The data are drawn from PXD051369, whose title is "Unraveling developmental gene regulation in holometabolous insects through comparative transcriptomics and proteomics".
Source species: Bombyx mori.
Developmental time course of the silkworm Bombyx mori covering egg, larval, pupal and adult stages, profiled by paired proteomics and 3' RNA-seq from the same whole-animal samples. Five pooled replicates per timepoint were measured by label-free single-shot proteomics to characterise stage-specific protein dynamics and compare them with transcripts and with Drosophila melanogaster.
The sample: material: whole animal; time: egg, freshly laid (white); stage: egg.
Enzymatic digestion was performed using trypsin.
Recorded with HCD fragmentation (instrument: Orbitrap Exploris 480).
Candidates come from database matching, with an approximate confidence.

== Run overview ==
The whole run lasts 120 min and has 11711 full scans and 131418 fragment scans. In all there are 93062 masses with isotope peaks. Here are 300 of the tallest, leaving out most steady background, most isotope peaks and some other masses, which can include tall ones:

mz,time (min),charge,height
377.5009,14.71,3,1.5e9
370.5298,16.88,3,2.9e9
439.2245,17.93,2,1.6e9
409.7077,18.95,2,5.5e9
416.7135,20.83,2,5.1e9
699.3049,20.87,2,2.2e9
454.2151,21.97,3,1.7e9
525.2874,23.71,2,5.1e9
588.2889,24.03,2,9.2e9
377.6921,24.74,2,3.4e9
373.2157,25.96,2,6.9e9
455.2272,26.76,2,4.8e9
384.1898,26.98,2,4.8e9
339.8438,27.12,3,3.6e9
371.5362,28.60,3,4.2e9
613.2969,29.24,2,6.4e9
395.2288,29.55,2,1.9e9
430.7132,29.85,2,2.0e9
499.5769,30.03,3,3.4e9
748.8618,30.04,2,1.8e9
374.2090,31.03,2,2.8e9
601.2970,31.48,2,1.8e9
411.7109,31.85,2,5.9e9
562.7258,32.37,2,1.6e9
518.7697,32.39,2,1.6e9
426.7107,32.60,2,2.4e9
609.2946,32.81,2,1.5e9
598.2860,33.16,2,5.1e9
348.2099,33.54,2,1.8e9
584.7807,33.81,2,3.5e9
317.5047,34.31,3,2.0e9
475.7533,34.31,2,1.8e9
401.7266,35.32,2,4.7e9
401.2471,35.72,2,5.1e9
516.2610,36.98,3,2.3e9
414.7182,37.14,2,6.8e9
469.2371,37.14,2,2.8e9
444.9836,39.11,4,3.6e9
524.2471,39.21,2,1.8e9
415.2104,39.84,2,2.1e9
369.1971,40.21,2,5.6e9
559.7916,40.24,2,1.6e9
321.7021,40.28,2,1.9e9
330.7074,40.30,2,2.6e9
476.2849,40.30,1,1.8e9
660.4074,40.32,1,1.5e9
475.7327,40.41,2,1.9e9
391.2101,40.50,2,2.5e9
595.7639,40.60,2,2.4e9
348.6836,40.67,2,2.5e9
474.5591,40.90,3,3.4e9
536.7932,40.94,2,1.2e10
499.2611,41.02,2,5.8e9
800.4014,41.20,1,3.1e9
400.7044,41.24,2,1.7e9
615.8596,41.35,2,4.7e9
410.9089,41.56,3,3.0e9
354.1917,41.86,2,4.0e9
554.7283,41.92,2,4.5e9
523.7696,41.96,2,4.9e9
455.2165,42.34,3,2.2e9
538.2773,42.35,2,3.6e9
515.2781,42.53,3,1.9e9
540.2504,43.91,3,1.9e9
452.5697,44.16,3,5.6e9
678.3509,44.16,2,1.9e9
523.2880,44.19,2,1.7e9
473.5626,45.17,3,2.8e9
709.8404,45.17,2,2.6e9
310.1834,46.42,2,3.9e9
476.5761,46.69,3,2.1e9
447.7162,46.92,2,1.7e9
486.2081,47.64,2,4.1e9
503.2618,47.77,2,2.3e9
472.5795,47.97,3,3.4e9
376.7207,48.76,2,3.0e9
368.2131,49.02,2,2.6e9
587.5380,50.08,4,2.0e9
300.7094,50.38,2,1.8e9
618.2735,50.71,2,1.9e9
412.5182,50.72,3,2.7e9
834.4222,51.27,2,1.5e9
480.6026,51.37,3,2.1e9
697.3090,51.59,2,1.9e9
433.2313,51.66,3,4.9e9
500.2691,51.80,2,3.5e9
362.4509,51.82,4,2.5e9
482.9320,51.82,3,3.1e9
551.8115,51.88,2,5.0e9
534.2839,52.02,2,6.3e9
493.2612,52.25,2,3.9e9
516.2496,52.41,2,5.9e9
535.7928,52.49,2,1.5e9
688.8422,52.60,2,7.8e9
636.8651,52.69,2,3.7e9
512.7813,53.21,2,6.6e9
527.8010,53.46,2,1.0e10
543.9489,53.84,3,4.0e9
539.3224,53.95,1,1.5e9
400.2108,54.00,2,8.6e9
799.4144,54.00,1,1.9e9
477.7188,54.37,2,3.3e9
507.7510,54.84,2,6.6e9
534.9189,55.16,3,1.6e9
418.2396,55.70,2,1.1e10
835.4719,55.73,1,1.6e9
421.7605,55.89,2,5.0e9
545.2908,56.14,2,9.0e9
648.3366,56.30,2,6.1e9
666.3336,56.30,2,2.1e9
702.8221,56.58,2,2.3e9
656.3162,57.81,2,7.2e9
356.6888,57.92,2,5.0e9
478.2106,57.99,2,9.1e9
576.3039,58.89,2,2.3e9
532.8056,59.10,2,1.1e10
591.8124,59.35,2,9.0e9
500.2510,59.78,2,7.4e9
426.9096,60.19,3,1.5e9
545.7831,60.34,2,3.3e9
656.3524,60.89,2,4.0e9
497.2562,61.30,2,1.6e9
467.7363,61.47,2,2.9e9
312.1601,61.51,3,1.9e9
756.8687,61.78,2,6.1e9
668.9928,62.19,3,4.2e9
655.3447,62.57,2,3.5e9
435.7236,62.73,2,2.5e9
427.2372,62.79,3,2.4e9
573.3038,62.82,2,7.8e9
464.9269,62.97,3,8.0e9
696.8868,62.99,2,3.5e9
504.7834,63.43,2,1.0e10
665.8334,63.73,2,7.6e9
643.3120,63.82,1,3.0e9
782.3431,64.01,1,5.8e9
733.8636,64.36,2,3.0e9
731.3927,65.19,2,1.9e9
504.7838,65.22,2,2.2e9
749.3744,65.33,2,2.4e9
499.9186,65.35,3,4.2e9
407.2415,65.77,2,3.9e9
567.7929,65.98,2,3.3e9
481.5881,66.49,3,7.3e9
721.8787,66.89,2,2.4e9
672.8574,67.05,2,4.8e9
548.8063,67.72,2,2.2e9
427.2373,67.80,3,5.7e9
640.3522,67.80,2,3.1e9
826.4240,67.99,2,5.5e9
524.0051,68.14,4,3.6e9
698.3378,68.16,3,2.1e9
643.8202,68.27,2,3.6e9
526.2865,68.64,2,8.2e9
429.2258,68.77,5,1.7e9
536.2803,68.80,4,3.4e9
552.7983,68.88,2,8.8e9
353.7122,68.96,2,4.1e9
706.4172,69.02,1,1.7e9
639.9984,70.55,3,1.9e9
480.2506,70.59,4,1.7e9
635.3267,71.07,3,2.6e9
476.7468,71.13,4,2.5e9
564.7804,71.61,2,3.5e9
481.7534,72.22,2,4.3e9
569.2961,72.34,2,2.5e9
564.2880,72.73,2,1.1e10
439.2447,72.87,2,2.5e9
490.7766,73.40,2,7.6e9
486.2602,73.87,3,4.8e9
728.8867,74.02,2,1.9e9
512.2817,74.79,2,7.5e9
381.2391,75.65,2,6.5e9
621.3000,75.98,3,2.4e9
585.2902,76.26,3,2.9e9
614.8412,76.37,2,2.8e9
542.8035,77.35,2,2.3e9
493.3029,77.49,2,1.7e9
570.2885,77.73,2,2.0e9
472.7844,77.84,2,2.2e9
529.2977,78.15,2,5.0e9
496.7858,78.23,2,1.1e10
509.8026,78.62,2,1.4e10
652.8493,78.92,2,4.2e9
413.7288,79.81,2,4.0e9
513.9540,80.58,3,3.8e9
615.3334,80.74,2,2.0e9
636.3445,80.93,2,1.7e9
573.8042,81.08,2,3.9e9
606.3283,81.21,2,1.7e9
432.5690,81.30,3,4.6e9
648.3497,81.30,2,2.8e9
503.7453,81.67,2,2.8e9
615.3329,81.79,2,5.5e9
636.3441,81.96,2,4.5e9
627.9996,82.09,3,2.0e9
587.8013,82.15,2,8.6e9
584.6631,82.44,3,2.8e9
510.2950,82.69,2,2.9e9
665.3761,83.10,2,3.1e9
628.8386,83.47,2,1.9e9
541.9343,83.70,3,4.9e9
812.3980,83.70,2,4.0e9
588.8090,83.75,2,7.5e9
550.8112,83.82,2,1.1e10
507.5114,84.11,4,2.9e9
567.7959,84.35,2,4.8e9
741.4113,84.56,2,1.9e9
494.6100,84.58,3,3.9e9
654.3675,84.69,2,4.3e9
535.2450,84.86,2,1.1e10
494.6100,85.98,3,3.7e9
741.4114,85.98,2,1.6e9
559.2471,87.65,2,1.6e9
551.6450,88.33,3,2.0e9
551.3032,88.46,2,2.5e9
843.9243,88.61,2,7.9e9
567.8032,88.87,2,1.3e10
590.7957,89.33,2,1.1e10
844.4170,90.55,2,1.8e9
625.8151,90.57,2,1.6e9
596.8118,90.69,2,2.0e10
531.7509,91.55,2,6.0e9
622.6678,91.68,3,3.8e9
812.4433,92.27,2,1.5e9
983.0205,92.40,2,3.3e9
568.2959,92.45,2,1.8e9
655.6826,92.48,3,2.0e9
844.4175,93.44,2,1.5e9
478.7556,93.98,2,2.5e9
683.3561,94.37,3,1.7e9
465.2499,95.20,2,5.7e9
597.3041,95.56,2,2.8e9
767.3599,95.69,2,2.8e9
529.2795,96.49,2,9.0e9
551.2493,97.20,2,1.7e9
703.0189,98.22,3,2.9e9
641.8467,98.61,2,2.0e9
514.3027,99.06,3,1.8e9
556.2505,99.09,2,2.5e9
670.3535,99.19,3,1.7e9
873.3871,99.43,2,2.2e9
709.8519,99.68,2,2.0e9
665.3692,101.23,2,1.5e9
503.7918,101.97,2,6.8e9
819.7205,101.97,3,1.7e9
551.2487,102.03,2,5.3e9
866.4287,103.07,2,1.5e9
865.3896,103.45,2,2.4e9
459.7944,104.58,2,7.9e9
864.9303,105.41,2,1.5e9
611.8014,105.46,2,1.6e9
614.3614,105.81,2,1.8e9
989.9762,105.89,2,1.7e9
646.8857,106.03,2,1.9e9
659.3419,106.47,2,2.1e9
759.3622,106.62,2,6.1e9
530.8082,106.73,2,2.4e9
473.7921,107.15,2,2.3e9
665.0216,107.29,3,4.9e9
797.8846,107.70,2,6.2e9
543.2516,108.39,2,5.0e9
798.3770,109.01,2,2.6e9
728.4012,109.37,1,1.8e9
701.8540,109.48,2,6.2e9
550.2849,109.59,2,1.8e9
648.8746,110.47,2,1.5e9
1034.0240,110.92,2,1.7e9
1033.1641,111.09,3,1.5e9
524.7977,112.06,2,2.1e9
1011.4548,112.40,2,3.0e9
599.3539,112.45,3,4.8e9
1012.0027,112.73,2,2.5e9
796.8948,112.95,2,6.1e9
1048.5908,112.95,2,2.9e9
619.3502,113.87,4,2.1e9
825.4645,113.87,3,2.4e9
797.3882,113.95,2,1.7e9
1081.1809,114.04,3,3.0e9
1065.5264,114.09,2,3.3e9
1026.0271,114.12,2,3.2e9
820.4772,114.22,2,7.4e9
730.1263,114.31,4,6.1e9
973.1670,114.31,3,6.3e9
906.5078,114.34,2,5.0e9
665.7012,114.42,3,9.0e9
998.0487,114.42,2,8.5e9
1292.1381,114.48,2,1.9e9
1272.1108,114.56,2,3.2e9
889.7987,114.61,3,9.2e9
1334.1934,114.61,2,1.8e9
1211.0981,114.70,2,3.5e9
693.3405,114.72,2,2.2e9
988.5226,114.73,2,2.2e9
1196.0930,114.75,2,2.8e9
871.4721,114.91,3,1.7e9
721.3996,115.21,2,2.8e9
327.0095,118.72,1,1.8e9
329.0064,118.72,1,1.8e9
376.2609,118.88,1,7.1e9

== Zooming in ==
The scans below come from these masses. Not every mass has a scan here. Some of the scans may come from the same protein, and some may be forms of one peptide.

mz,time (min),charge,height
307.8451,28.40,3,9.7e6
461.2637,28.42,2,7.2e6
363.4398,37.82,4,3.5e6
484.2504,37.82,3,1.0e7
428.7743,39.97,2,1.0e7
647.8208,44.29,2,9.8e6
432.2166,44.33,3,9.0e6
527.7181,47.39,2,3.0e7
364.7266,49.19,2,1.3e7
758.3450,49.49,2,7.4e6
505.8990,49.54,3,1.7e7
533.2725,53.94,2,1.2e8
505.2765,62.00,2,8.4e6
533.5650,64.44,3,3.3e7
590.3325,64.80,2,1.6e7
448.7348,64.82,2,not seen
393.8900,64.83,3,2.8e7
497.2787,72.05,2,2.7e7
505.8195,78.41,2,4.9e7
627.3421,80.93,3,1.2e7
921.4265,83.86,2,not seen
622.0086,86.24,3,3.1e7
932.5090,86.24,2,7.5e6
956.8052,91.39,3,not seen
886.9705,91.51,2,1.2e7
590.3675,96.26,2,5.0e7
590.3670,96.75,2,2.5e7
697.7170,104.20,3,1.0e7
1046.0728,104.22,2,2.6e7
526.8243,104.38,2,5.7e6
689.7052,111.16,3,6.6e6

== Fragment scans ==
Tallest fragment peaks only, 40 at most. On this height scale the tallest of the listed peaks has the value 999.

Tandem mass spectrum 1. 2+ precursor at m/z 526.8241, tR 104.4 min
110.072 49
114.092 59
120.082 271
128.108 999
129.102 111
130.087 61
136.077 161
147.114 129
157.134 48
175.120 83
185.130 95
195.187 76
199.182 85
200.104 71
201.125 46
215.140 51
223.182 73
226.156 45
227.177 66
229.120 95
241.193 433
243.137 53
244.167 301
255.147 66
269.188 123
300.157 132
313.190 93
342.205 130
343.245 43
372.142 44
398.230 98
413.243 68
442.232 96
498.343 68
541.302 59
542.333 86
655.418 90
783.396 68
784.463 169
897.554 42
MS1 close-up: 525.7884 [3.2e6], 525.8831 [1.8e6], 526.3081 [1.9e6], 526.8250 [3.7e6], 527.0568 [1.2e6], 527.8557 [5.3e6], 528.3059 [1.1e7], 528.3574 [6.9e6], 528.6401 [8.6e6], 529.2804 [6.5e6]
Peaks accounted for: y1 +K = 147.11; y2 +P = 244.17; y5 +AQV = 542.33; y6 +I = 655.42; y7 +E = 784.46; y8 +L = 897.55; b2 +[Acetyl]-LL = 269.19; b3 +E = 398.23; y1-H2O = 129.10; y1-NH3 = 130.09; y2-H2O = 226.16; a1 = 128.11; a2 = 241.19; internal IA-CO = 157.13; internal IA = 185.13; internal AQ = 200.10; internal LE-CO = 215.14; internal LE = 243.14; internal IAQ = 313.19; internal EIAQ = 442.23
Peptide call: [Acetyl]-LLEIAQVPK
Reliability: probable
Protein: UTP--glucose-1-phosphate uridylyltransferase (A0A8R1WMA5)

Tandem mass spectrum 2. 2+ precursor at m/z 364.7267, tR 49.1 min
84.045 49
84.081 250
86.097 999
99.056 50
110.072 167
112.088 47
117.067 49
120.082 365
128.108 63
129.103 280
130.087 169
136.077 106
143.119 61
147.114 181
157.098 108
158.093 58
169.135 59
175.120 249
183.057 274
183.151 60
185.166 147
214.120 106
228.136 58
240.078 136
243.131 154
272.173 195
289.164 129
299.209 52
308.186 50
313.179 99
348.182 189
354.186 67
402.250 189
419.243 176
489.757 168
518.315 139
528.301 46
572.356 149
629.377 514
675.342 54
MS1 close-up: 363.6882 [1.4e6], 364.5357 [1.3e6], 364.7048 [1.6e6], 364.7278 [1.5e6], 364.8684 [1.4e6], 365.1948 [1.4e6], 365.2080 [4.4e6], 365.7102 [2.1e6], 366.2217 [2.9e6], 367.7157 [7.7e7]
Peaks accounted for: y1 +R = 175.12; y3 +GG = 289.16; y4 +L = 402.25; y6 +GL = 572.36; y7 +G = 629.38; b2 +VG = 157.10; b3 +G = 214.12; y1-NH3 = 158.09; a2 = 129.10; internal GGL = 228.14; immonium L/I = 86.10; immonium R-NH3 = 112.09
Peptide call: VGGLLGGR
Reliability: secure
Protein: long-chain-fatty-acid--CoA ligase (A0A8R2HLR6)

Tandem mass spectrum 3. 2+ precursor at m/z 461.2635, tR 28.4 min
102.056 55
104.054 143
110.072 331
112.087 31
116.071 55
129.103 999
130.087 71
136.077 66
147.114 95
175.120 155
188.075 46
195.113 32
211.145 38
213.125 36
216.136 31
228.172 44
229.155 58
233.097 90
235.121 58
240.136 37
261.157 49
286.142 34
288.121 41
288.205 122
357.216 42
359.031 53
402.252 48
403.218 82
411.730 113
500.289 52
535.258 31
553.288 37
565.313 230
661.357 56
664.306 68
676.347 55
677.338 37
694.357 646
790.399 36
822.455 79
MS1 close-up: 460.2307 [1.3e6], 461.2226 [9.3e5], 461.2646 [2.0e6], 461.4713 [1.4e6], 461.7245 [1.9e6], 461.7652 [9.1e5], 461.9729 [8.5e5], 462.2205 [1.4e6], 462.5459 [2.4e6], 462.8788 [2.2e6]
Peaks accounted for: y1 +R = 175.12; y3 +LN = 402.25; y4 +Y = 565.31; y5 +E = 694.36; y6 +K = 822.46; y6²⁺ = 411.73; b2 +VK = 228.17; b3 +E = 357.22; y5-H2O = 676.35; y6-NH3²⁺ = 403.22; b2-NH3 = 211.15; immonium E = 102.06; immonium R-NH3 = 112.09; immonium Y = 136.08
Peptide call: VKEYLNR
Reliability: probable
Protein: UTP--glucose-1-phosphate uridylyltransferase (A0A8R1WMA5)

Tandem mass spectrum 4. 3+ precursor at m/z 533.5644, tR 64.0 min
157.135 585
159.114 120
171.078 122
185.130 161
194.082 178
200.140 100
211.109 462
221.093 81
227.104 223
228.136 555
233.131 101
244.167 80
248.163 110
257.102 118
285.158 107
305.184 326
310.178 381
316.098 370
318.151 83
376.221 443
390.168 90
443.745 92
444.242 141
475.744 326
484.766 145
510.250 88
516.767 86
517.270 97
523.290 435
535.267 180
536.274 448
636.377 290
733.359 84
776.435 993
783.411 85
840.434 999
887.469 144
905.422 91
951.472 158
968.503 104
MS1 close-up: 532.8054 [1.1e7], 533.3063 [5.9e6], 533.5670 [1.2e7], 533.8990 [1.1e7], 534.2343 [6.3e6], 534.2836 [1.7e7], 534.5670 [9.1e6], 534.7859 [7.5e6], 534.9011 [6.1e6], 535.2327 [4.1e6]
Peaks accounted for: no assignments
Peptide call: no reliable match
Some peaks fit a peptide that may have been co-isolated: VQGM[Oxidation]LFAGTK [z=2] - b2 = 228.14; y2 = 248.16; y3 = 305.18; y4 = 376.22; y5 = 523.29; y7 = 783.41; y8 = 840.43

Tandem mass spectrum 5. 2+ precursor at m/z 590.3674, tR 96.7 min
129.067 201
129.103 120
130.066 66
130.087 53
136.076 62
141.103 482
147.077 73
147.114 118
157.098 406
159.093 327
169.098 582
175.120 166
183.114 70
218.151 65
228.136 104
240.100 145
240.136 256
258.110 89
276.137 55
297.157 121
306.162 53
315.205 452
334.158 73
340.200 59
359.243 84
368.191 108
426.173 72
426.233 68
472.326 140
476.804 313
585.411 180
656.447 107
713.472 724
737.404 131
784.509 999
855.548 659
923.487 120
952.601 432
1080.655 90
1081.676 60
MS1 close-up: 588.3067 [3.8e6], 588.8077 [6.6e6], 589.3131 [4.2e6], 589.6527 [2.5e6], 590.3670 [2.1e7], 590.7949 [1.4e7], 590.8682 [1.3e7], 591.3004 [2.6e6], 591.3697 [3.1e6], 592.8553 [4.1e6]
Peaks accounted for: y1 +R = 175.12; y3 +AL = 359.24; y4 +L = 472.33; y5 +L = 585.41; y6 +A = 656.45; y7 +G = 713.47; y8 +A = 784.51; y9 +A = 855.55; y10 +P = 952.60; y10²⁺ = 476.80; y12 +GA = 1080.66; b2 +VG = 157.10; b3 +A = 228.14; a2 = 129.10; internal GA = 129.07; internal AP-CO = 141.10; internal AP = 169.10; internal APA = 240.14; internal GAPA = 297.16
Peptide call: VGAPAAGALLALR
Reliability: secure
Protein: long-chain-fatty-acid--CoA ligase (A0A8R2HLR6)

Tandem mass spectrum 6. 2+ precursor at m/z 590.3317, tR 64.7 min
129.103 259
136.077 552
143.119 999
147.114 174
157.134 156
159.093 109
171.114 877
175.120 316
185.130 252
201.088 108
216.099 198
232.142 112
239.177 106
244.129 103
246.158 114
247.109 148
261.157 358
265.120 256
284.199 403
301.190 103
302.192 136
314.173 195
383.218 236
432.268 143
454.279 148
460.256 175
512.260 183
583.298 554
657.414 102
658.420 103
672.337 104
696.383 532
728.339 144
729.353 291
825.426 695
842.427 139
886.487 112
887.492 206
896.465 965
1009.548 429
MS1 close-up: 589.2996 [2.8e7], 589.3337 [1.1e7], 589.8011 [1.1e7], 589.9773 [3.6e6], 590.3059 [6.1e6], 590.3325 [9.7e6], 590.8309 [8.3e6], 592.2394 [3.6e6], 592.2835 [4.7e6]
Peaks accounted for: y1 +R = 175.12; y2 +A = 246.16; y3 +H = 383.22; y4 +E = 512.26; y5 +A = 583.30; y6 +L = 696.38; y7 +E = 825.43; y8 +A = 896.47; y9 +L = 1009.55; b2 +AV = 171.11; b3 +L = 284.20; a2 = 143.12; internal LA-CO = 157.13; internal LA = 185.13; internal AE = 201.09; internal LAE = 314.17
Peptide call: AVLAELAEHAR
Reliability: secure
Protein: long-chain-fatty-acid--CoA ligase (A0A8R2HLR6)

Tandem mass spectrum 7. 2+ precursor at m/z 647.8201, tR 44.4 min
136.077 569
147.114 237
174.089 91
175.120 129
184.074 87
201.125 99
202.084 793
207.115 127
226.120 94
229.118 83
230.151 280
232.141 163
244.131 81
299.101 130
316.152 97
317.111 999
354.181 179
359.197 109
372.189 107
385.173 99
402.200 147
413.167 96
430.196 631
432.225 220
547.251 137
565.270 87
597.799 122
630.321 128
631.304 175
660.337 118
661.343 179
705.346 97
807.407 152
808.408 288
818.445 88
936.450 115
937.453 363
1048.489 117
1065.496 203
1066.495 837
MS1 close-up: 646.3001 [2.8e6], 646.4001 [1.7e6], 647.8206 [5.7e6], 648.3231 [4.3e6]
Peaks accounted for: y1 +R = 175.12; y2 +G = 232.14; y4 +AE = 432.23; y5 +D = 547.25; y6 +I = 660.34; y7 +F = 807.41; y8 +E = 936.45; y9 +E = 1065.50; b2 +TK = 230.15; b3 +E = 359.20
Peptide call: TKEEFIDAEGR
Reliability: secure
Protein: long-chain-fatty-acid--CoA ligase (A0A8R2HLR6)

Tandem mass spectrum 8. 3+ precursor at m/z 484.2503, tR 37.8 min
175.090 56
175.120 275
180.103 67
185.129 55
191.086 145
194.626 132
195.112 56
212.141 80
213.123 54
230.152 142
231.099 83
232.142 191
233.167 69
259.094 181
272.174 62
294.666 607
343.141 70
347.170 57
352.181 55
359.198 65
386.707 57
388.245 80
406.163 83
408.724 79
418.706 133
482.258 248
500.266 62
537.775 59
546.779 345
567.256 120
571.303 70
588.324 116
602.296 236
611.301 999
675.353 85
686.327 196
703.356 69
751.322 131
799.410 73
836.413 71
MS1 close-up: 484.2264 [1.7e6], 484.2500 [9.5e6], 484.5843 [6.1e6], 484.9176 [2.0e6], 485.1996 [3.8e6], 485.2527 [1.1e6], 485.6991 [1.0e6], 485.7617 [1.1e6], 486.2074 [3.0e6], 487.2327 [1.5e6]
Compared with scan 7, this peptide measures about 156.10 Da heavier. Recurring here: that scan's b2, b3 and y1. Moved by the same mass: that scan's y2 to 388.25 (y3 here), y4 to 588.32 (y5 here), y5 to 703.36 (y6 here).
Peaks accounted for: y1 +R = 175.12; y3 +GR = 388.25; y3²⁺ = 194.63; y5 +AE = 588.32; y5²⁺ = 294.67; y6 +D = 703.36; y6²⁺ = 352.18; y7²⁺ +I = 408.72; y8²⁺ +F = 482.26; y9²⁺ +E = 546.78; y10²⁺ +E = 611.30; y11²⁺ +K = 675.35; b2 +TK = 230.15; b3 +E = 359.20; b3²⁺ = 180.10; y4-NH3 = 500.27; y5-NH3 = 571.30; y6-NH3 = 686.33; y7-NH3 = 799.41; y9-H2O²⁺ = 537.78; y10-H2O²⁺ = 602.30; b2-H2O = 212.14; b2-NH3 = 213.12; internal EE-CO = 231.10; internal EE = 259.09; internal EEF = 406.16
Peptide call: TKEEFIDAEGRR
Reliability: secure
Protein: long-chain-fatty-acid--CoA ligase (A0A8R2HLR6)

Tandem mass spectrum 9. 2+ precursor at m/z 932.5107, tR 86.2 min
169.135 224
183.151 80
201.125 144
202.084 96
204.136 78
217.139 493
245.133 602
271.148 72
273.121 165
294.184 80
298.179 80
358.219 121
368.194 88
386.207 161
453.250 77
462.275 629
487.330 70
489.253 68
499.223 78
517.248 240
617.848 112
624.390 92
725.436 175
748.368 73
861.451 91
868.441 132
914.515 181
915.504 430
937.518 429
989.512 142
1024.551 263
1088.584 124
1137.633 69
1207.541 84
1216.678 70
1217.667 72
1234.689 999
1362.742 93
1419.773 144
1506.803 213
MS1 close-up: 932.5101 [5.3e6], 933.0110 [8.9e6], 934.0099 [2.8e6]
Peaks accounted for: y4 = 487.33; y5 +H = 624.39; y6 +T = 725.44; y8 +PD = 937.52; y10 +LS = 1137.63; y11 +P = 1234.69; y11²⁺ = 617.85; y13 +GA = 1362.74; y14 +G = 1419.77; y15 +S = 1506.80; b2 +LM = 245.13; b3 +I = 358.22; b11 = 1024.55; y11-H2O = 1216.68; y11-NH3 = 1217.67; a2 = 217.14; internal IS = 201.13; internal SGG = 202.08; internal SGGA = 273.12; internal PLS = 298.18
Peptide call: LMISGGAPLSPDTHLQVK
Reliability: secure
Protein: long-chain-fatty-acid--CoA ligase (A0A8R2HLR6)

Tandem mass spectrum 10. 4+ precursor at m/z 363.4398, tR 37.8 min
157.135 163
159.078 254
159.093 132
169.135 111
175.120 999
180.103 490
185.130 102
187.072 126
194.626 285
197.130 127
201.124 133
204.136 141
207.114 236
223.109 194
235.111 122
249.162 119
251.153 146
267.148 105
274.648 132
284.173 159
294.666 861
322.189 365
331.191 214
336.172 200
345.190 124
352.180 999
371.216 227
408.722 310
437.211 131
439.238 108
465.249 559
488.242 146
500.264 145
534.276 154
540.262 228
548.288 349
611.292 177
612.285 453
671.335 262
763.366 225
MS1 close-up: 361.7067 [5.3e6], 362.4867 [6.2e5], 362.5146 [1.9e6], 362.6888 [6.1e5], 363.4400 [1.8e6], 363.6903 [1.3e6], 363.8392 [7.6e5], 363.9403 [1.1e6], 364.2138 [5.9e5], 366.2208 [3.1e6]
Same neutral mass as scan 8, at another charge and at about the same time. Shared peaks include scan 8's b3²⁺, y1, y3²⁺, y5²⁺, y6²⁺ and y7²⁺.
Peaks accounted for: y1 +R = 175.12; y3²⁺ +GR = 194.63; y5²⁺ +AE = 294.67; y6²⁺ +D = 352.18; y7²⁺ +I = 408.72; b3²⁺ +TKE = 180.10; b4 +E = 488.24; y3-NH3 = 371.22; y4-NH3 = 500.26; internal DA-CO = 159.08; internal DA = 187.07
Peptide call: TKEEFIDAEGRR
Reliability: secure
Protein: long-chain-fatty-acid--CoA ligase (A0A8R2HLR6)

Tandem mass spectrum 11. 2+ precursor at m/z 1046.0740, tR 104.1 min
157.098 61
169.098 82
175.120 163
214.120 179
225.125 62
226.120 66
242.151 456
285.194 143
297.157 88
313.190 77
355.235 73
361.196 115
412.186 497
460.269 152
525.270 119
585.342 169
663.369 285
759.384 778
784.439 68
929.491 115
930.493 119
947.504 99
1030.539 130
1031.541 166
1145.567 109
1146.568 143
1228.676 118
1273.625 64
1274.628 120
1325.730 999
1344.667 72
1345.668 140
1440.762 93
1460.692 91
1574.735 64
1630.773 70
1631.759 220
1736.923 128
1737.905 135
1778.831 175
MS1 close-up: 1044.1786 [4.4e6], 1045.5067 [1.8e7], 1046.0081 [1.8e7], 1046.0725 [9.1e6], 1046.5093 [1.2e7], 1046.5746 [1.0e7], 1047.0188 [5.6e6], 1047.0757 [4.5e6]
Peaks accounted for: y1 +R = 175.12; y5 = 585.34; y7 +AQ = 784.44; y8 +Y = 947.50; y11 +PAL = 1228.68; y12 +P = 1325.73; y12²⁺ = 663.37; y13 +D = 1440.76; y17 = 1736.92; b2 +LQ = 242.15; b3 +L = 355.24; b11 = 1031.54; y8-H2O = 929.49; b2-NH3 = 225.13; internal PA = 169.10; internal QP = 226.12; internal AQP = 297.16; internal PAGAD = 412.19; y8-H2O M+1 = 930.49
Peptide call: LQLPAGADPPALYAQPALER
Reliability: secure
Protein: long-chain-fatty-acid--CoA ligase (A0A8R2HLR6)
Likely co-fragmented peptide: GVGVFGNDAQDTGIPSDVWR [z=2] - b2 = 157.10; b3 = 214.12; b4 = 313.19; y3 = 460.27; y6 = 759.38; y9 = 1030.54; y10 = 1145.57; y11 = 1273.63; y12 = 1344.67

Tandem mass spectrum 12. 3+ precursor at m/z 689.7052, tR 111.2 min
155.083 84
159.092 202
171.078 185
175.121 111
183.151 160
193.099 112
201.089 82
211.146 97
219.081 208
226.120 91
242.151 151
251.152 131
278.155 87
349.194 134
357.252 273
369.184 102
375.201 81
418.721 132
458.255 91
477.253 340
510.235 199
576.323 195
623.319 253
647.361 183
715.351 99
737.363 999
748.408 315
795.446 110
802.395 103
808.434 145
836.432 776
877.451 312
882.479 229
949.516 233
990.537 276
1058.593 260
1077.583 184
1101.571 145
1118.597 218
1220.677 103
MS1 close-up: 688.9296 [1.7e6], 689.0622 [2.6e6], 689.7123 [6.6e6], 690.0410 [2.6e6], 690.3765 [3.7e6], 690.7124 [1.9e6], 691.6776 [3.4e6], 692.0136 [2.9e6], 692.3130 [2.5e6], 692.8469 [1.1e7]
Peaks accounted for: y2 +MK = 278.16; y3 +A = 349.19; y5 +GA = 477.25; y6 +V = 576.32; y7 +A = 647.36; y8 +T = 748.41; y9 +E = 877.45; y10 +L = 990.54; y11 +Q = 1118.60; b2 +HL = 251.15; b5 +SDG = 510.24; b6 +I = 623.32; b7 +N = 737.36; b7²⁺ = 369.18; b8 +V = 836.43; b8²⁺ = 418.72; b9 +I = 949.52; b10 +Q = 1077.58; y11-NH3 = 1101.57; a8 = 808.43; internal IQ = 242.15
Peptide call: HLSDGINVIQLETAVGAAMK
Reliability: secure
Protein: UTP--glucose-1-phosphate uridylyltransferase (A0A8R1WMA5)
Likely co-fragmented peptide: DMPIATM[Oxidation]APGALSFYQPLK [z=3] - y3 = 357.25; y6 = 795.45; y7 = 882.48; y11 = 1220.68

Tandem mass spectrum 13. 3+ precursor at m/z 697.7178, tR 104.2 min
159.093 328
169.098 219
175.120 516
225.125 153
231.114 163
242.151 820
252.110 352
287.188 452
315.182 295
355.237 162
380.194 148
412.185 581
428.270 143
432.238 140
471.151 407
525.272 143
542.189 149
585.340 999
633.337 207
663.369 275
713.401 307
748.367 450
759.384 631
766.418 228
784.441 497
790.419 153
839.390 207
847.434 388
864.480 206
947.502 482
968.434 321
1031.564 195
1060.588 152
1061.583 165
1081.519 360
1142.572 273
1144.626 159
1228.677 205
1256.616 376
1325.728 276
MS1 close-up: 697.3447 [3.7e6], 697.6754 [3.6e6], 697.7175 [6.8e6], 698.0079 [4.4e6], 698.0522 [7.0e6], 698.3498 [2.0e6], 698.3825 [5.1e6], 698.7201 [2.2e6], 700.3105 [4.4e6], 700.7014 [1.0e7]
Same neutral mass as scan 11, at another charge and at about the same time. Shared peaks include scan 11's b11, y1, y5, y7, y8, y11, y12 and y12²⁺.
Peaks accounted for: y1 +R = 175.12; y5 = 585.34; y6 +Q = 713.40; y7 +A = 784.44; y8 +Y = 947.50; y9 +L = 1060.59; y11 +PA = 1228.68; y12 +P = 1325.73; y12²⁺ = 663.37; b2 +LQ = 242.15; b3 +L = 355.24; b8 = 766.42; b11 +PPA = 1031.56; b2-NH3 = 225.13; internal PA = 169.10; internal PAGAD = 412.19; y9 M+1 = 1061.58
Peptide call: LQLPAGADPPALYAQPALER
Reliability: secure
Protein: long-chain-fatty-acid--CoA ligase (A0A8R2HLR6)

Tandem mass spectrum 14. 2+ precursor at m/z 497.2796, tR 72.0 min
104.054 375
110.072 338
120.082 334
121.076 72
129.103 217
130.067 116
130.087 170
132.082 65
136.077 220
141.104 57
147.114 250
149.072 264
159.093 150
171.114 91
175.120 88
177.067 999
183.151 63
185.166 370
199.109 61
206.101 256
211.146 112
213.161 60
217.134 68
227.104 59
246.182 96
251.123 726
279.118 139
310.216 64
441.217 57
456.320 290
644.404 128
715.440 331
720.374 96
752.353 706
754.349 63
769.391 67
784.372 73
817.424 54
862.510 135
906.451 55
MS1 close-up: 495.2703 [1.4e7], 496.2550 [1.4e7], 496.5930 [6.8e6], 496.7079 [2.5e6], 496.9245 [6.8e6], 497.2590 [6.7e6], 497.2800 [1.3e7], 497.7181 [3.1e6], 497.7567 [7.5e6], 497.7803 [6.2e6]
Peaks accounted for: y1 +K = 147.11; y2 +V = 246.18; y4 +PL = 456.32; y6 +ST = 644.40; y7 +A = 715.44; y8 +F = 862.51; b2 +MF = 279.12; y1-H2O = 129.10; y1-NH3 = 130.09; a2 = 251.12; internal PLV = 310.22; immonium M = 104.05; immonium F = 120.08
Peptide call: MFASTPLVK
Reliability: secure
Protein: UTP--glucose-1-phosphate uridylyltransferase (A0A8R1WMA5)

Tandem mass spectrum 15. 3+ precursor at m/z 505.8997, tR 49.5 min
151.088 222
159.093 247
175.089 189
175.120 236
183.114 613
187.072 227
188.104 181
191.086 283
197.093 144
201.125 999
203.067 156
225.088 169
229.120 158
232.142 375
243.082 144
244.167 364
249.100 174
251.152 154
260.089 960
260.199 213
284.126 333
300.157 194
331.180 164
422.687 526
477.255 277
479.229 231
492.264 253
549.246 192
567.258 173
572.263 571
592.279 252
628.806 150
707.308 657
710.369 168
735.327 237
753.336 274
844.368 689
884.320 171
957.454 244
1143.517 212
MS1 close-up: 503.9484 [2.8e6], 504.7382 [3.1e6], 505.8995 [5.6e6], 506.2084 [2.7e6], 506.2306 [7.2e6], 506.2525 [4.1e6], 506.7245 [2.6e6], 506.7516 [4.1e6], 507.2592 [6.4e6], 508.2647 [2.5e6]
Peaks accounted for: y2 +IK = 260.20; y4 +GC[Carbamidomethyl] = 477.26; y5 +D = 592.28; y6 +D = 707.31; y7 +H = 844.37; y7²⁺ = 422.69; y8 +L = 957.45; y8²⁺ = 479.23; y10 +GE = 1143.52; y10²⁺ = 572.26; y11²⁺ +I = 628.81; b3 +SGD = 260.09; internal GE = 187.07; internal DI-CO = 201.13; internal DI = 229.12; internal LH = 251.15; internal IGE = 300.16
Peptide call: SGDIGELHDDGC[Carbamidomethyl]IK
Reliability: secure
Protein: long-chain-fatty-acid--CoA ligase (A0A8R2HLR6)

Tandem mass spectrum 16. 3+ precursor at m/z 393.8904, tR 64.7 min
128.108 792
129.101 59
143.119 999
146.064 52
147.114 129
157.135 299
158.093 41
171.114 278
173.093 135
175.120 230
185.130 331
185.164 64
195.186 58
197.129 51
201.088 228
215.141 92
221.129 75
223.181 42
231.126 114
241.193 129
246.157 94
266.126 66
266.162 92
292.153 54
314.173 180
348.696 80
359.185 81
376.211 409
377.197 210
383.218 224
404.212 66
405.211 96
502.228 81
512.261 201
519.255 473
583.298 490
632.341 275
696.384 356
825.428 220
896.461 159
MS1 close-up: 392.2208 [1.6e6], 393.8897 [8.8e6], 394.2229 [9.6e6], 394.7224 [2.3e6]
The same neutral mass as scan 6, in a different charge state and at about the same time. Recurring here: that scan's y1, y2, y3, y4, y5, y6, y7 and y8.
Peaks accounted for: y1 +R = 175.12; y2 +A = 246.16; y3 +H = 383.22; y4 +E = 512.26; y5 +A = 583.30; y5²⁺ = 292.15; y6 +L = 696.38; y6²⁺ = 348.70; y7 +E = 825.43; y8 +A = 896.46; b2 +AV = 171.11; y1-NH3 = 158.09; y7-H2O²⁺ = 404.21; a2 = 143.12; internal LA-CO = 157.14; internal AE-CO = 173.09; internal LA = 185.13; internal AE = 201.09; internal LAE = 314.17
Peptide call: AVLAELAEHAR
Reliability: secure
Protein: long-chain-fatty-acid--CoA ligase (A0A8R2HLR6)

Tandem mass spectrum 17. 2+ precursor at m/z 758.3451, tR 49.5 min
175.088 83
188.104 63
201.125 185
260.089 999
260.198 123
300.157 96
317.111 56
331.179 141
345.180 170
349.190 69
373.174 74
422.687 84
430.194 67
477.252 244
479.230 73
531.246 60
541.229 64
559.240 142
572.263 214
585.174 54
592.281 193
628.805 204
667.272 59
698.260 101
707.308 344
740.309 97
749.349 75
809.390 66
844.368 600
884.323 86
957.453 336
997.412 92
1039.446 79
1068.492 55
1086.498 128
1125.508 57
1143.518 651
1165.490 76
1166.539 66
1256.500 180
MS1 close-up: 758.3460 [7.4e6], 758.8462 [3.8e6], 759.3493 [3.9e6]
The same neutral mass as scan 15, at another charge and at about the same time. The peaks in common include that scan's y6, y7, y7²⁺, y8, y8²⁺, y10, y10²⁺ and y11²⁺.
Peaks accounted for: y2 +IK = 260.20; y4 +GC[Carbamidomethyl] = 477.25; y5 +D = 592.28; y6 +D = 707.31; y7 +H = 844.37; y7²⁺ = 422.69; y8 +L = 957.45; y8²⁺ = 479.23; y9 +E = 1086.50; y10 +G = 1143.52; y10²⁺ = 572.26; y11²⁺ +I = 628.81; b3 +SGD = 260.09; b4 +I = 373.17; b5 +G = 430.19; b6 +E = 559.24; b8 +LH = 809.39; b10 +DD = 1039.45; b12 +GC[Carbamidomethyl] = 1256.50; y9-H2O = 1068.49; y10-H2O = 1125.51; b6-H2O = 541.23; a4 = 345.18; a6 = 531.25; internal IGE = 300.16
Peptide call: SGDIGELHDDGC[Carbamidomethyl]IK
Reliability: secure
Protein: long-chain-fatty-acid--CoA ligase (A0A8R2HLR6)

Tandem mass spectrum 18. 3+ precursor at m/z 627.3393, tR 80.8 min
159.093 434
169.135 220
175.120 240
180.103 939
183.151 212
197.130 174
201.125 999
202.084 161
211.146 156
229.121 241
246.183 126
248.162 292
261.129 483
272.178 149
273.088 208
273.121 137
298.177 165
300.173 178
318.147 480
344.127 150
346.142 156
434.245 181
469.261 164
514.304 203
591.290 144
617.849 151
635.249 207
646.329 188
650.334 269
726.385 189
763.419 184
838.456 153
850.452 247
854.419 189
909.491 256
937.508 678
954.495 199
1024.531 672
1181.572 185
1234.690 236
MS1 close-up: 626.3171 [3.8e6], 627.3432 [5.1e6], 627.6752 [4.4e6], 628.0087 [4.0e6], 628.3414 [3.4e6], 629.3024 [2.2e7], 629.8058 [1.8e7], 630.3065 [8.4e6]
Against scan 9, this peptide measures about 15.99 Da heavier. Shared peaks include scan 9's y8, y11 and y11²⁺. Moved by the same mass: that scan's b2 to 261.13.
Peaks accounted for: y2 +VK = 246.18; y8 = 937.51; y8²⁺ = 469.26; y11 +PLS = 1234.69; y11²⁺ = 617.85; b2 +LM[Oxidation] = 261.13; b7 = 646.33; b2-CH4SO = 197.13; b9-H2O = 838.46; internal SGG = 202.08; internal SGGA = 273.12; internal PLS = 298.18
Peptide call: LM[Oxidation]ISGGAPLSPDTHLQVK
Reliability: probable
Protein: long-chain-fatty-acid--CoA ligase (A0A8R2HLR6)

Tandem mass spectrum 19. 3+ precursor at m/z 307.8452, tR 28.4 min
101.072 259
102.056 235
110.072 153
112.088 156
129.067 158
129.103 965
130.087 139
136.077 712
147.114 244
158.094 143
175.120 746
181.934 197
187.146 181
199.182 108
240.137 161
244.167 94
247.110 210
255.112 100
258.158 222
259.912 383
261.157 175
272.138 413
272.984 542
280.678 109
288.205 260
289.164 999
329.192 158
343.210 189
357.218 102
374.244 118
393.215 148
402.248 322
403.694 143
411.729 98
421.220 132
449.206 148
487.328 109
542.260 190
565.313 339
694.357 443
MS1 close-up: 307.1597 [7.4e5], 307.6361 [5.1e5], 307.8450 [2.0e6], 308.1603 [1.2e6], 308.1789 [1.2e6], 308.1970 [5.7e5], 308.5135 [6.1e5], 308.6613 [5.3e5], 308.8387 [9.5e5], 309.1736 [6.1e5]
Same neutral mass as scan 3, in a different charge state and at about the same time. Recurring here: scan 3's b3, y1, y3, y4, y5 and y6²⁺.
Peaks accounted for: y1 +R = 175.12; y2 +N = 289.16; y3 +L = 402.25; y4 +Y = 565.31; y5 +E = 694.36; y6²⁺ +K = 411.73; b3 +VKE = 357.22; y1-NH3 = 158.09; y2-NH3 = 272.14; immonium E = 102.06; immonium R-NH3 = 112.09; immonium Y = 136.08
Peptide call: VKEYLNR
Reliability: secure
Protein: UTP--glucose-1-phosphate uridylyltransferase (A0A8R1WMA5)

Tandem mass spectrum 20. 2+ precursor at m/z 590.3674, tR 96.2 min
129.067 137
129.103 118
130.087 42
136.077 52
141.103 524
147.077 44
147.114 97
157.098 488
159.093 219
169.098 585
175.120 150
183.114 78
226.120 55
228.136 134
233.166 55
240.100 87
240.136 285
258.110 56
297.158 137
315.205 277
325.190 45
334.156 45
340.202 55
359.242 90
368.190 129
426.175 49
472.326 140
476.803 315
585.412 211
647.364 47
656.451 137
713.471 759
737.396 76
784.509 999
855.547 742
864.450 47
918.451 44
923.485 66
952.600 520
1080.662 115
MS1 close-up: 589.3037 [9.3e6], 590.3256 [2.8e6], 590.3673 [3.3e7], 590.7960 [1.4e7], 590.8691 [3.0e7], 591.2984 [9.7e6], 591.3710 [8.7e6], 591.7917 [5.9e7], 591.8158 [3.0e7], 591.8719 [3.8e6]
Same precursor as scan 5. The peaks in common include scan 5's y5, y6, y7, y8, y9, y10, y10²⁺ and y12.
Peaks accounted for: y1 +R = 175.12; y3 +AL = 359.24; y4 +L = 472.33; y5 +L = 585.41; y6 +A = 656.45; y7 +G = 713.47; y8 +A = 784.51; y9 +A = 855.55; y10 +P = 952.60; y10²⁺ = 476.80; y12 +GA = 1080.66; b2 +VG = 157.10; b3 +A = 228.14; b4 +P = 325.19; a2 = 129.10; internal GA = 129.07; internal AP-CO = 141.10; internal AP = 169.10; internal GAP = 226.12; internal APA = 240.14; internal GAPA = 297.16
Peptide call: VGAPAAGALLALR
Reliability: secure
Protein: long-chain-fatty-acid--CoA ligase (A0A8R2HLR6)

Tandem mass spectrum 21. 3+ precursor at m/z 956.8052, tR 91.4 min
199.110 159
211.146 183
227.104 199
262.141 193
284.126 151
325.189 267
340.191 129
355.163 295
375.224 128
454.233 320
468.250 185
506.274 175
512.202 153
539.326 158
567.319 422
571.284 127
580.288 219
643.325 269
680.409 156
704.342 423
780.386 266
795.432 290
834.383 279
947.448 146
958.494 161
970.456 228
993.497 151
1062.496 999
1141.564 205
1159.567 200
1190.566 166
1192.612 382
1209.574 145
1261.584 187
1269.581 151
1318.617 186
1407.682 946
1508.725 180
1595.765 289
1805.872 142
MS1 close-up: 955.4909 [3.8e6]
Peaks accounted for: y2 +DK = 262.14; y3 +L = 375.22; y4 +M = 506.27; y5 +H = 643.33; y6 +H = 780.39; y8 +NV = 993.50; y10 +TD = 1209.57; y12 +PT = 1407.68; y12²⁺ = 704.34; y13 +T = 1508.73; y14 +S = 1595.77; b2 +LP = 211.15; b3 +E = 340.19; b5 +GA = 468.25; b6 +V = 567.32; b7 +I = 680.41; b8 +D = 795.43; b9 +Y = 958.49; b11 +NS = 1159.57; b11-H2O = 1141.56; a6 = 539.33; internal TP = 199.11; internal PE = 227.10; internal PEG = 284.13; internal PEGA = 355.16; internal PEGAV = 454.23
Peptide call: LPEGAVIDYNSLSTPTTDNVHHMLDK at M+1
Reliability: probable
Protein: UTP--glucose-1-phosphate uridylyltransferase (A0A8R1WMA5)

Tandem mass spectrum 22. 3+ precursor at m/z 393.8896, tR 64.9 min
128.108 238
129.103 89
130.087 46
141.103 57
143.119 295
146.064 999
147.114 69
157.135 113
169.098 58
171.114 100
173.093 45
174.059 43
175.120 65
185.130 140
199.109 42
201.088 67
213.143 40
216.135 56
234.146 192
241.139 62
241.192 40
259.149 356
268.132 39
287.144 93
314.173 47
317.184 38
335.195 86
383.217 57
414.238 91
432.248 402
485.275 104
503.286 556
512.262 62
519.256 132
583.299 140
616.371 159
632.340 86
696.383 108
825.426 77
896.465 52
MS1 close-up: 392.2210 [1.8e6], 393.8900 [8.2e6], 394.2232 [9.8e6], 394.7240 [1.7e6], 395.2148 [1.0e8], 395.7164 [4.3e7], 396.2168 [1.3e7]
The same neutral mass as scan 6, at another charge and at about the same time. Recurring here: that scan's b2, y1, y3, y4, y5, y6, y7 and y8.
Peaks accounted for: y1 +R = 175.12; y3 +HA = 383.22; y4 +E = 512.26; y5 +A = 583.30; y6 +L = 696.38; y7 +E = 825.43; y8 +A = 896.47; b2 +AV = 171.11; a2 = 143.12
Peptide call: AVLAELAEHAR
Reliability: secure
Protein: long-chain-fatty-acid--CoA ligase (A0A8R2HLR6)

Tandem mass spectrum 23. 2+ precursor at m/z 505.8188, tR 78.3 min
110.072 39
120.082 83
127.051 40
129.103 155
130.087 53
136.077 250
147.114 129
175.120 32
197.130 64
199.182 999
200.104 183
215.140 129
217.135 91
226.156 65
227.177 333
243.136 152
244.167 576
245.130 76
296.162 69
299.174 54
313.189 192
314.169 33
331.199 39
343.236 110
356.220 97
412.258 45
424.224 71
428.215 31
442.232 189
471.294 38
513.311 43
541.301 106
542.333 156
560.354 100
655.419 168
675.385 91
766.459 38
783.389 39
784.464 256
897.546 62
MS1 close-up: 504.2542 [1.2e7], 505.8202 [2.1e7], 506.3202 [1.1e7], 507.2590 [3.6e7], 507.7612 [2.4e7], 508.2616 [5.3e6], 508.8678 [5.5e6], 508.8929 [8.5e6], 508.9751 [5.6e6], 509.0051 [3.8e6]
Compared with scan 1, this peptide measures about 42.01 Da lighter. Shared peaks include that scan's y1, y2, y5, y6, y7 and y8. Shifted by that mass: scan 1's b2 to 227.18, b3 to 356.22.
Peaks accounted for: y1 +K = 147.11; y2 +P = 244.17; y3 +V = 343.24; y4 +Q = 471.29; y5 +A = 542.33; y6 +I = 655.42; y7 +E = 784.46; y8 +L = 897.55; b2 +LL = 227.18; b3 +E = 356.22; y1-H2O = 129.10; y1-NH3 = 130.09; y2-H2O = 226.16; a2 = 199.18; internal VP = 197.13; internal AQ = 200.10; internal LE-CO = 215.14; internal LE = 243.14; internal AQV = 299.17; internal IAQ = 313.19; internal IAQV = 412.26; internal EIAQ = 442.23
Peptide call: LLEIAQVPK
Reliability: secure
Protein: UTP--glucose-1-phosphate uridylyltransferase (A0A8R1WMA5)

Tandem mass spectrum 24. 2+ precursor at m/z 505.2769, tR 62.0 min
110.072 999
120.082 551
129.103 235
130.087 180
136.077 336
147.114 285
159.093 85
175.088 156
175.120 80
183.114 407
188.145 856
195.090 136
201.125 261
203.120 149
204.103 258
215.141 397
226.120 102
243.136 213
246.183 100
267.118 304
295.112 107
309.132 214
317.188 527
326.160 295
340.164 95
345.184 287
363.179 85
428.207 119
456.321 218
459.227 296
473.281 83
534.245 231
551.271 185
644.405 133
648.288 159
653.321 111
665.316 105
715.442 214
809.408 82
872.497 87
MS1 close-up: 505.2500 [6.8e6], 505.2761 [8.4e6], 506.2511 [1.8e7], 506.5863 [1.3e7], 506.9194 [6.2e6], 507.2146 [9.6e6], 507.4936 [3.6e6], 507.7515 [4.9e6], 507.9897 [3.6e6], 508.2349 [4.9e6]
Against scan 14, the neutral mass is about 15.99 Da heavier. The peaks in common include that scan's y1, y2, y4, y6 and y7. Moved by the same mass: scan 14's b2 to 295.11.
Peaks accounted for: y1 +K = 147.11; y2 +V = 246.18; y4 +PL = 456.32; y6 +ST = 644.41; y7 +A = 715.44; b2 +M[Oxidation]F = 295.11; y1-H2O = 129.10; y1-NH3 = 130.09; a2 = 267.12; immonium F = 120.08
Peptide call: M[Oxidation]FASTPLVK
Reliability: secure
Protein: UTP--glucose-1-phosphate uridylyltransferase (A0A8R1WMA5)

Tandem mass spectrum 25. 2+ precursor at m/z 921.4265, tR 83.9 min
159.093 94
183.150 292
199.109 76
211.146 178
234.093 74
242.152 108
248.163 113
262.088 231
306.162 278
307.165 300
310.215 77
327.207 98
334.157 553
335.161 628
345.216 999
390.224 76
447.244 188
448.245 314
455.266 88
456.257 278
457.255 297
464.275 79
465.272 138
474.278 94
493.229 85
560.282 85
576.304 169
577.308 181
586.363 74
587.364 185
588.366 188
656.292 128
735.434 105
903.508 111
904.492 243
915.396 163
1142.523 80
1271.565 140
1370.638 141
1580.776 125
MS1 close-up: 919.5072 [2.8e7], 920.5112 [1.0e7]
Peaks accounted for: y5 = 493.23; y6 +Y = 656.29; y8 +C[Carbamidomethyl]V = 915.40; y10 +NI = 1142.52; y11 +E = 1271.57; y12 +V = 1370.64; y14 +PI = 1580.78; b2 +TC[Carbamidomethyl] = 262.09; a2 = 234.09
Peptide call: TC[Carbamidomethyl]PIVENIC[Carbamidomethyl]VYGDSSK
Reliability: probable
Protein: long-chain-fatty-acid--CoA ligase (A0A8R2HLR6)

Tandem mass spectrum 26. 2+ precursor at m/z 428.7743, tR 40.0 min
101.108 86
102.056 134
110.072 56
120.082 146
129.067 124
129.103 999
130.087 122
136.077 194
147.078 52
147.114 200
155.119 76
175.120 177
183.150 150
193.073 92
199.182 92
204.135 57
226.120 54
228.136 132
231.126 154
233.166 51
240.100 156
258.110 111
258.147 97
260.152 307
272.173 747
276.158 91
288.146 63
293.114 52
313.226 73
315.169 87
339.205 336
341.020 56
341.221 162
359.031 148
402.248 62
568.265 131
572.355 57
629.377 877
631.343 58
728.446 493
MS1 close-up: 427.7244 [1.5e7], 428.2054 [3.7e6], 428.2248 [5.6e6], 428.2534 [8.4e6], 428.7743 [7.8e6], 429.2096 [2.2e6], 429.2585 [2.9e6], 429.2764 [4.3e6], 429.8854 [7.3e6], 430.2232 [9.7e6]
Relative to scan 2, the neutral mass is about 128.10 Da heavier. Recurring here: scan 2's y1, y4, y6 and y7.
Peaks accounted for: y1 +R = 175.12; y4 +LGG = 402.25; y6 +GL = 572.36; y7 +G = 629.38; y8 +V = 728.45; a1 = 101.11; internal GGL = 228.14; internal GGLL = 341.22
Peptide call: KVGGLLGGR
Reliability: secure
Protein: long-chain-fatty-acid--CoA ligase (A0A8R2HLR6)

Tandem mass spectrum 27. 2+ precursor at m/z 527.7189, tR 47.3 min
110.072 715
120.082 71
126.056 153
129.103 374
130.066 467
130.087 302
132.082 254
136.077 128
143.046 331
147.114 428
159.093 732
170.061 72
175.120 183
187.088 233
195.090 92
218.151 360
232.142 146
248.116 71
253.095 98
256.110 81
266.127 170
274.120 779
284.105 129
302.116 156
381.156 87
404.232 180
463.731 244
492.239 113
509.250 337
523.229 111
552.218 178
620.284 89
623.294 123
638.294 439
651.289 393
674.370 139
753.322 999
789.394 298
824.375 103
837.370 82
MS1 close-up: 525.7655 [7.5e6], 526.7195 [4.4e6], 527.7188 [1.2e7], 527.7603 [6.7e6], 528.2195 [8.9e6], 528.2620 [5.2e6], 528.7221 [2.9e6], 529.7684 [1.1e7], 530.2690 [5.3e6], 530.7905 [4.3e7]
Peaks accounted for: y1 +R = 175.12; y4 +GNY = 509.25; y5 +E = 638.29; y6 +D = 753.32; b2 +DW = 302.12; y5-H2O = 620.28; b2-H2O = 284.11; a2 = 274.12; immonium Y = 136.08; immonium W = 159.09
Peptide call: DWDEGNYR
Reliability: secure
Protein: long-chain-fatty-acid--CoA ligase (A0A8R2HLR6)

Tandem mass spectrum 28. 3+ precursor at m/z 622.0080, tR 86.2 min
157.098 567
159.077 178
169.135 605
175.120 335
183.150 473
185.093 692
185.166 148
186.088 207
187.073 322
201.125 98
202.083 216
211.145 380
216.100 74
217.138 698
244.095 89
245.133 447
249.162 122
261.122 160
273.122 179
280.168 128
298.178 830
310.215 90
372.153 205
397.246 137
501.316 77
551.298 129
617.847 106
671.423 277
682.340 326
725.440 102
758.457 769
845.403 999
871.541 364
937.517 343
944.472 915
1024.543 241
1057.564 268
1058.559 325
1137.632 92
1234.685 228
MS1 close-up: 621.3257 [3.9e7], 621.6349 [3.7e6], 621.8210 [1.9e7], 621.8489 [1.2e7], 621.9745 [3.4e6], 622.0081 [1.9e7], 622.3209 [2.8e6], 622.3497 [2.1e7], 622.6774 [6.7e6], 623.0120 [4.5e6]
Same neutral mass as scan 9, at another charge and at about the same time. The peaks in common include that scan's b2, y6, y8, y10, y11 and y11²⁺.
Peaks accounted for: y6 = 725.44; y8 +PD = 937.52; y10 +LS = 1137.63; y11 +P = 1234.69; y11²⁺ = 617.85; b2 +LM = 245.13; a2 = 217.14
Peptide call: LMISGGAPLSPDTHLQVK
Reliability: probable
Protein: long-chain-fatty-acid--CoA ligase (A0A8R2HLR6)
Likely co-fragmented peptide: DAGQISGLNVLR [z=2] - y1 = 175.12; b2 = 187.07; b3 = 244.10; b4 = 372.15; y4 = 501.32; y6 = 671.42; y7 = 758.46; y8 = 871.54

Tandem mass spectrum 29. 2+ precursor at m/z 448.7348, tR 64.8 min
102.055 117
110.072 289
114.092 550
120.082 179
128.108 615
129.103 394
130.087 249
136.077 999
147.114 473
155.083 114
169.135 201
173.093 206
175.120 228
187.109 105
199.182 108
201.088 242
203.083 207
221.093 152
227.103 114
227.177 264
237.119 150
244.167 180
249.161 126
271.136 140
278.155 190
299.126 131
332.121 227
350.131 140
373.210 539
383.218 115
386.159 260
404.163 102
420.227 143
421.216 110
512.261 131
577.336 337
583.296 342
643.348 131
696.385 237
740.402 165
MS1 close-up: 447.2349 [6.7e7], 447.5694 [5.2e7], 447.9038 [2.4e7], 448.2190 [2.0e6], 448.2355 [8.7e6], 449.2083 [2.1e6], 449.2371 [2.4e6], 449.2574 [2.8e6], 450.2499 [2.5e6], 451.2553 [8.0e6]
Relative to scan 22, this peptide measures about 283.19 Da lighter. The peaks in common include scan 22's y1, y3, y4, y5 and y6.
Peaks accounted for: y1 +R = 175.12; y3 +HA = 383.22; y4 +E = 512.26; y5 +A = 583.30; y6 +L = 696.39; b2 +AE = 201.09; a2 = 173.09; immonium E = 102.06; immonium H = 110.07
Peptide call: AELAEHAR
Reliability: secure
Protein: long-chain-fatty-acid--CoA ligase (A0A8R2HLR6)

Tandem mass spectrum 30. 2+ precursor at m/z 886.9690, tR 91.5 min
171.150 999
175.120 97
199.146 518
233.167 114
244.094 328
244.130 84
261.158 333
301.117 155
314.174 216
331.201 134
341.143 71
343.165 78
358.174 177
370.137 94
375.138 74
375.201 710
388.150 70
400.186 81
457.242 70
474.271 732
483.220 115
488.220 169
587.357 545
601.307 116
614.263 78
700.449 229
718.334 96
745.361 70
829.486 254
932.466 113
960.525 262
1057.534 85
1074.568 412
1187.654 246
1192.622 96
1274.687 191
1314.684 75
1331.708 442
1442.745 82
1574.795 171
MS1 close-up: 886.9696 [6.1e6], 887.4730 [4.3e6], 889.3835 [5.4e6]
Peaks accounted for: y2 +NK = 261.16; y3 +N = 375.20; y4 +V = 474.27; y5 +I = 587.36; y7 +EI = 829.49; y8 +M = 960.53; y9 +N = 1074.57; y10 +L = 1187.65; y11 +S = 1274.69; y12 +G = 1331.71; y14 +DQ = 1574.80; b2 +VV = 199.15; b3 +D = 314.17; y2-NH3 = 244.13; y3-NH3 = 358.17; y4-NH3 = 457.24; y9-NH3 = 1057.53; y12-NH3 = 1314.68; y13-NH3 = 1442.75; a2 = 171.15; internal DQ = 244.09; internal DQG = 301.12; internal VDQ = 343.17; internal NME = 375.14; internal DQGS = 388.15; internal VDQG = 400.19; internal LNME = 488.22
Peptide call: VVDQGSLNMEIIVNNK
Reliability: secure
Protein: UTP--glucose-1-phosphate uridylyltransferase (A0A8R1WMA5)

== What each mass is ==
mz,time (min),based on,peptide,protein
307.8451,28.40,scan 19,VKEYLNR,UTP--glucose-1-phosphate uridylyltransferase (A0A8R1WMA5)
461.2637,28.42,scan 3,VKEYLNR,UTP--glucose-1-phosphate uridylyltransferase (A0A8R1WMA5)
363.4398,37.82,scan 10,TKEEFIDAEGRR,long-chain-fatty-acid--CoA ligase (A0A8R2HLR6)
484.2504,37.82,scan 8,TKEEFIDAEGRR,long-chain-fatty-acid--CoA ligase (A0A8R2HLR6)
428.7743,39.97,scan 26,KVGGLLGGR,long-chain-fatty-acid--CoA ligase (A0A8R2HLR6)
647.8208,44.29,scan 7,TKEEFIDAEGR,long-chain-fatty-acid--CoA ligase (A0A8R2HLR6)
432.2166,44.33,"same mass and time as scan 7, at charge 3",TKEEFIDAEGR,long-chain-fatty-acid--CoA ligase (A0A8R2HLR6)
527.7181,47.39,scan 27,DWDEGNYR,long-chain-fatty-acid--CoA ligase (A0A8R2HLR6)
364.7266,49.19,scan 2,VGGLLGGR,long-chain-fatty-acid--CoA ligase (A0A8R2HLR6)
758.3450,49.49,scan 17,SGDIGELHDDGC[Carbamidomethyl]IK,long-chain-fatty-acid--CoA ligase (A0A8R2HLR6)
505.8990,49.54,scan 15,SGDIGELHDDGC[Carbamidomethyl]IK,long-chain-fatty-acid--CoA ligase (A0A8R2HLR6)
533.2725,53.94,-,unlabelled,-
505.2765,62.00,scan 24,M[Oxidation]FASTPLVK,UTP--glucose-1-phosphate uridylyltransferase (A0A8R1WMA5)
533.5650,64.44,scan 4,unlabelled,-
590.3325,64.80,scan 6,AVLAELAEHAR,long-chain-fatty-acid--CoA ligase (A0A8R2HLR6)
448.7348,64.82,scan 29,AELAEHAR,long-chain-fatty-acid--CoA ligase (A0A8R2HLR6)
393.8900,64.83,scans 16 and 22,AVLAELAEHAR,long-chain-fatty-acid--CoA ligase (A0A8R2HLR6)
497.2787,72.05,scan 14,MFASTPLVK,UTP--glucose-1-phosphate uridylyltransferase (A0A8R1WMA5)
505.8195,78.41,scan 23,LLEIAQVPK,UTP--glucose-1-phosphate uridylyltransferase (A0A8R1WMA5)
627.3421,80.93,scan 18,LM[Oxidation]ISGGAPLSPDTHLQVK,long-chain-fatty-acid--CoA ligase (A0A8R2HLR6)
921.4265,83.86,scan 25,TC[Carbamidomethyl]PIVENIC[Carbamidomethyl]VYGDSSK,long-chain-fatty-acid--CoA ligase (A0A8R2HLR6)
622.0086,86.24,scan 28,LMISGGAPLSPDTHLQVK,long-chain-fatty-acid--CoA ligase (A0A8R2HLR6)
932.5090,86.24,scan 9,LMISGGAPLSPDTHLQVK,long-chain-fatty-acid--CoA ligase (A0A8R2HLR6)
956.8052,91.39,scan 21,LPEGAVIDYNSLSTPTTDNVHHMLDK at M+1,UTP--glucose-1-phosphate uridylyltransferase (A0A8R1WMA5)
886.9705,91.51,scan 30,VVDQGSLNMEIIVNNK,UTP--glucose-1-phosphate uridylyltransferase (A0A8R1WMA5)
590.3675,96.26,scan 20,VGAPAAGALLALR,long-chain-fatty-acid--CoA ligase (A0A8R2HLR6)
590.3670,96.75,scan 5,VGAPAAGALLALR,long-chain-fatty-acid--CoA ligase (A0A8R2HLR6)
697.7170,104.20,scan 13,LQLPAGADPPALYAQPALER,long-chain-fatty-acid--CoA ligase (A0A8R2HLR6)
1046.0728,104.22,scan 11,LQLPAGADPPALYAQPALER,long-chain-fatty-acid--CoA ligase (A0A8R2HLR6)
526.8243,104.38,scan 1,[Acetyl]-LLEIAQVPK,UTP--glucose-1-phosphate uridylyltransferase (A0A8R1WMA5)
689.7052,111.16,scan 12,HLSDGINVIQLETAVGAAMK,UTP--glucose-1-phosphate uridylyltransferase (A0A8R1WMA5)

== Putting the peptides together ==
- Scans 1, 3, 12, 14, 19, 21, 23, 24 and 30: 6 peptides of UTP--glucose-1-phosphate uridylyltransferase (A0A8R1WMA5). These scans cover residues 95-120, 317-325, 355-390, 436-444 and 453-459 of its 522 residues.
- Scans 2, 5, 6, 7, 8, 9, 10, 11, 13, 15, 16, 17, 18, 20, 22, 25, 26, 27, 28 and 29: 12 peptides of long-chain-fatty-acid--CoA ligase (A0A8R2HLR6). These scans cover residues 439-447, 450-467, 500-520, 549-560, 564-577, 605-620 and 641-671 of its 723 residues.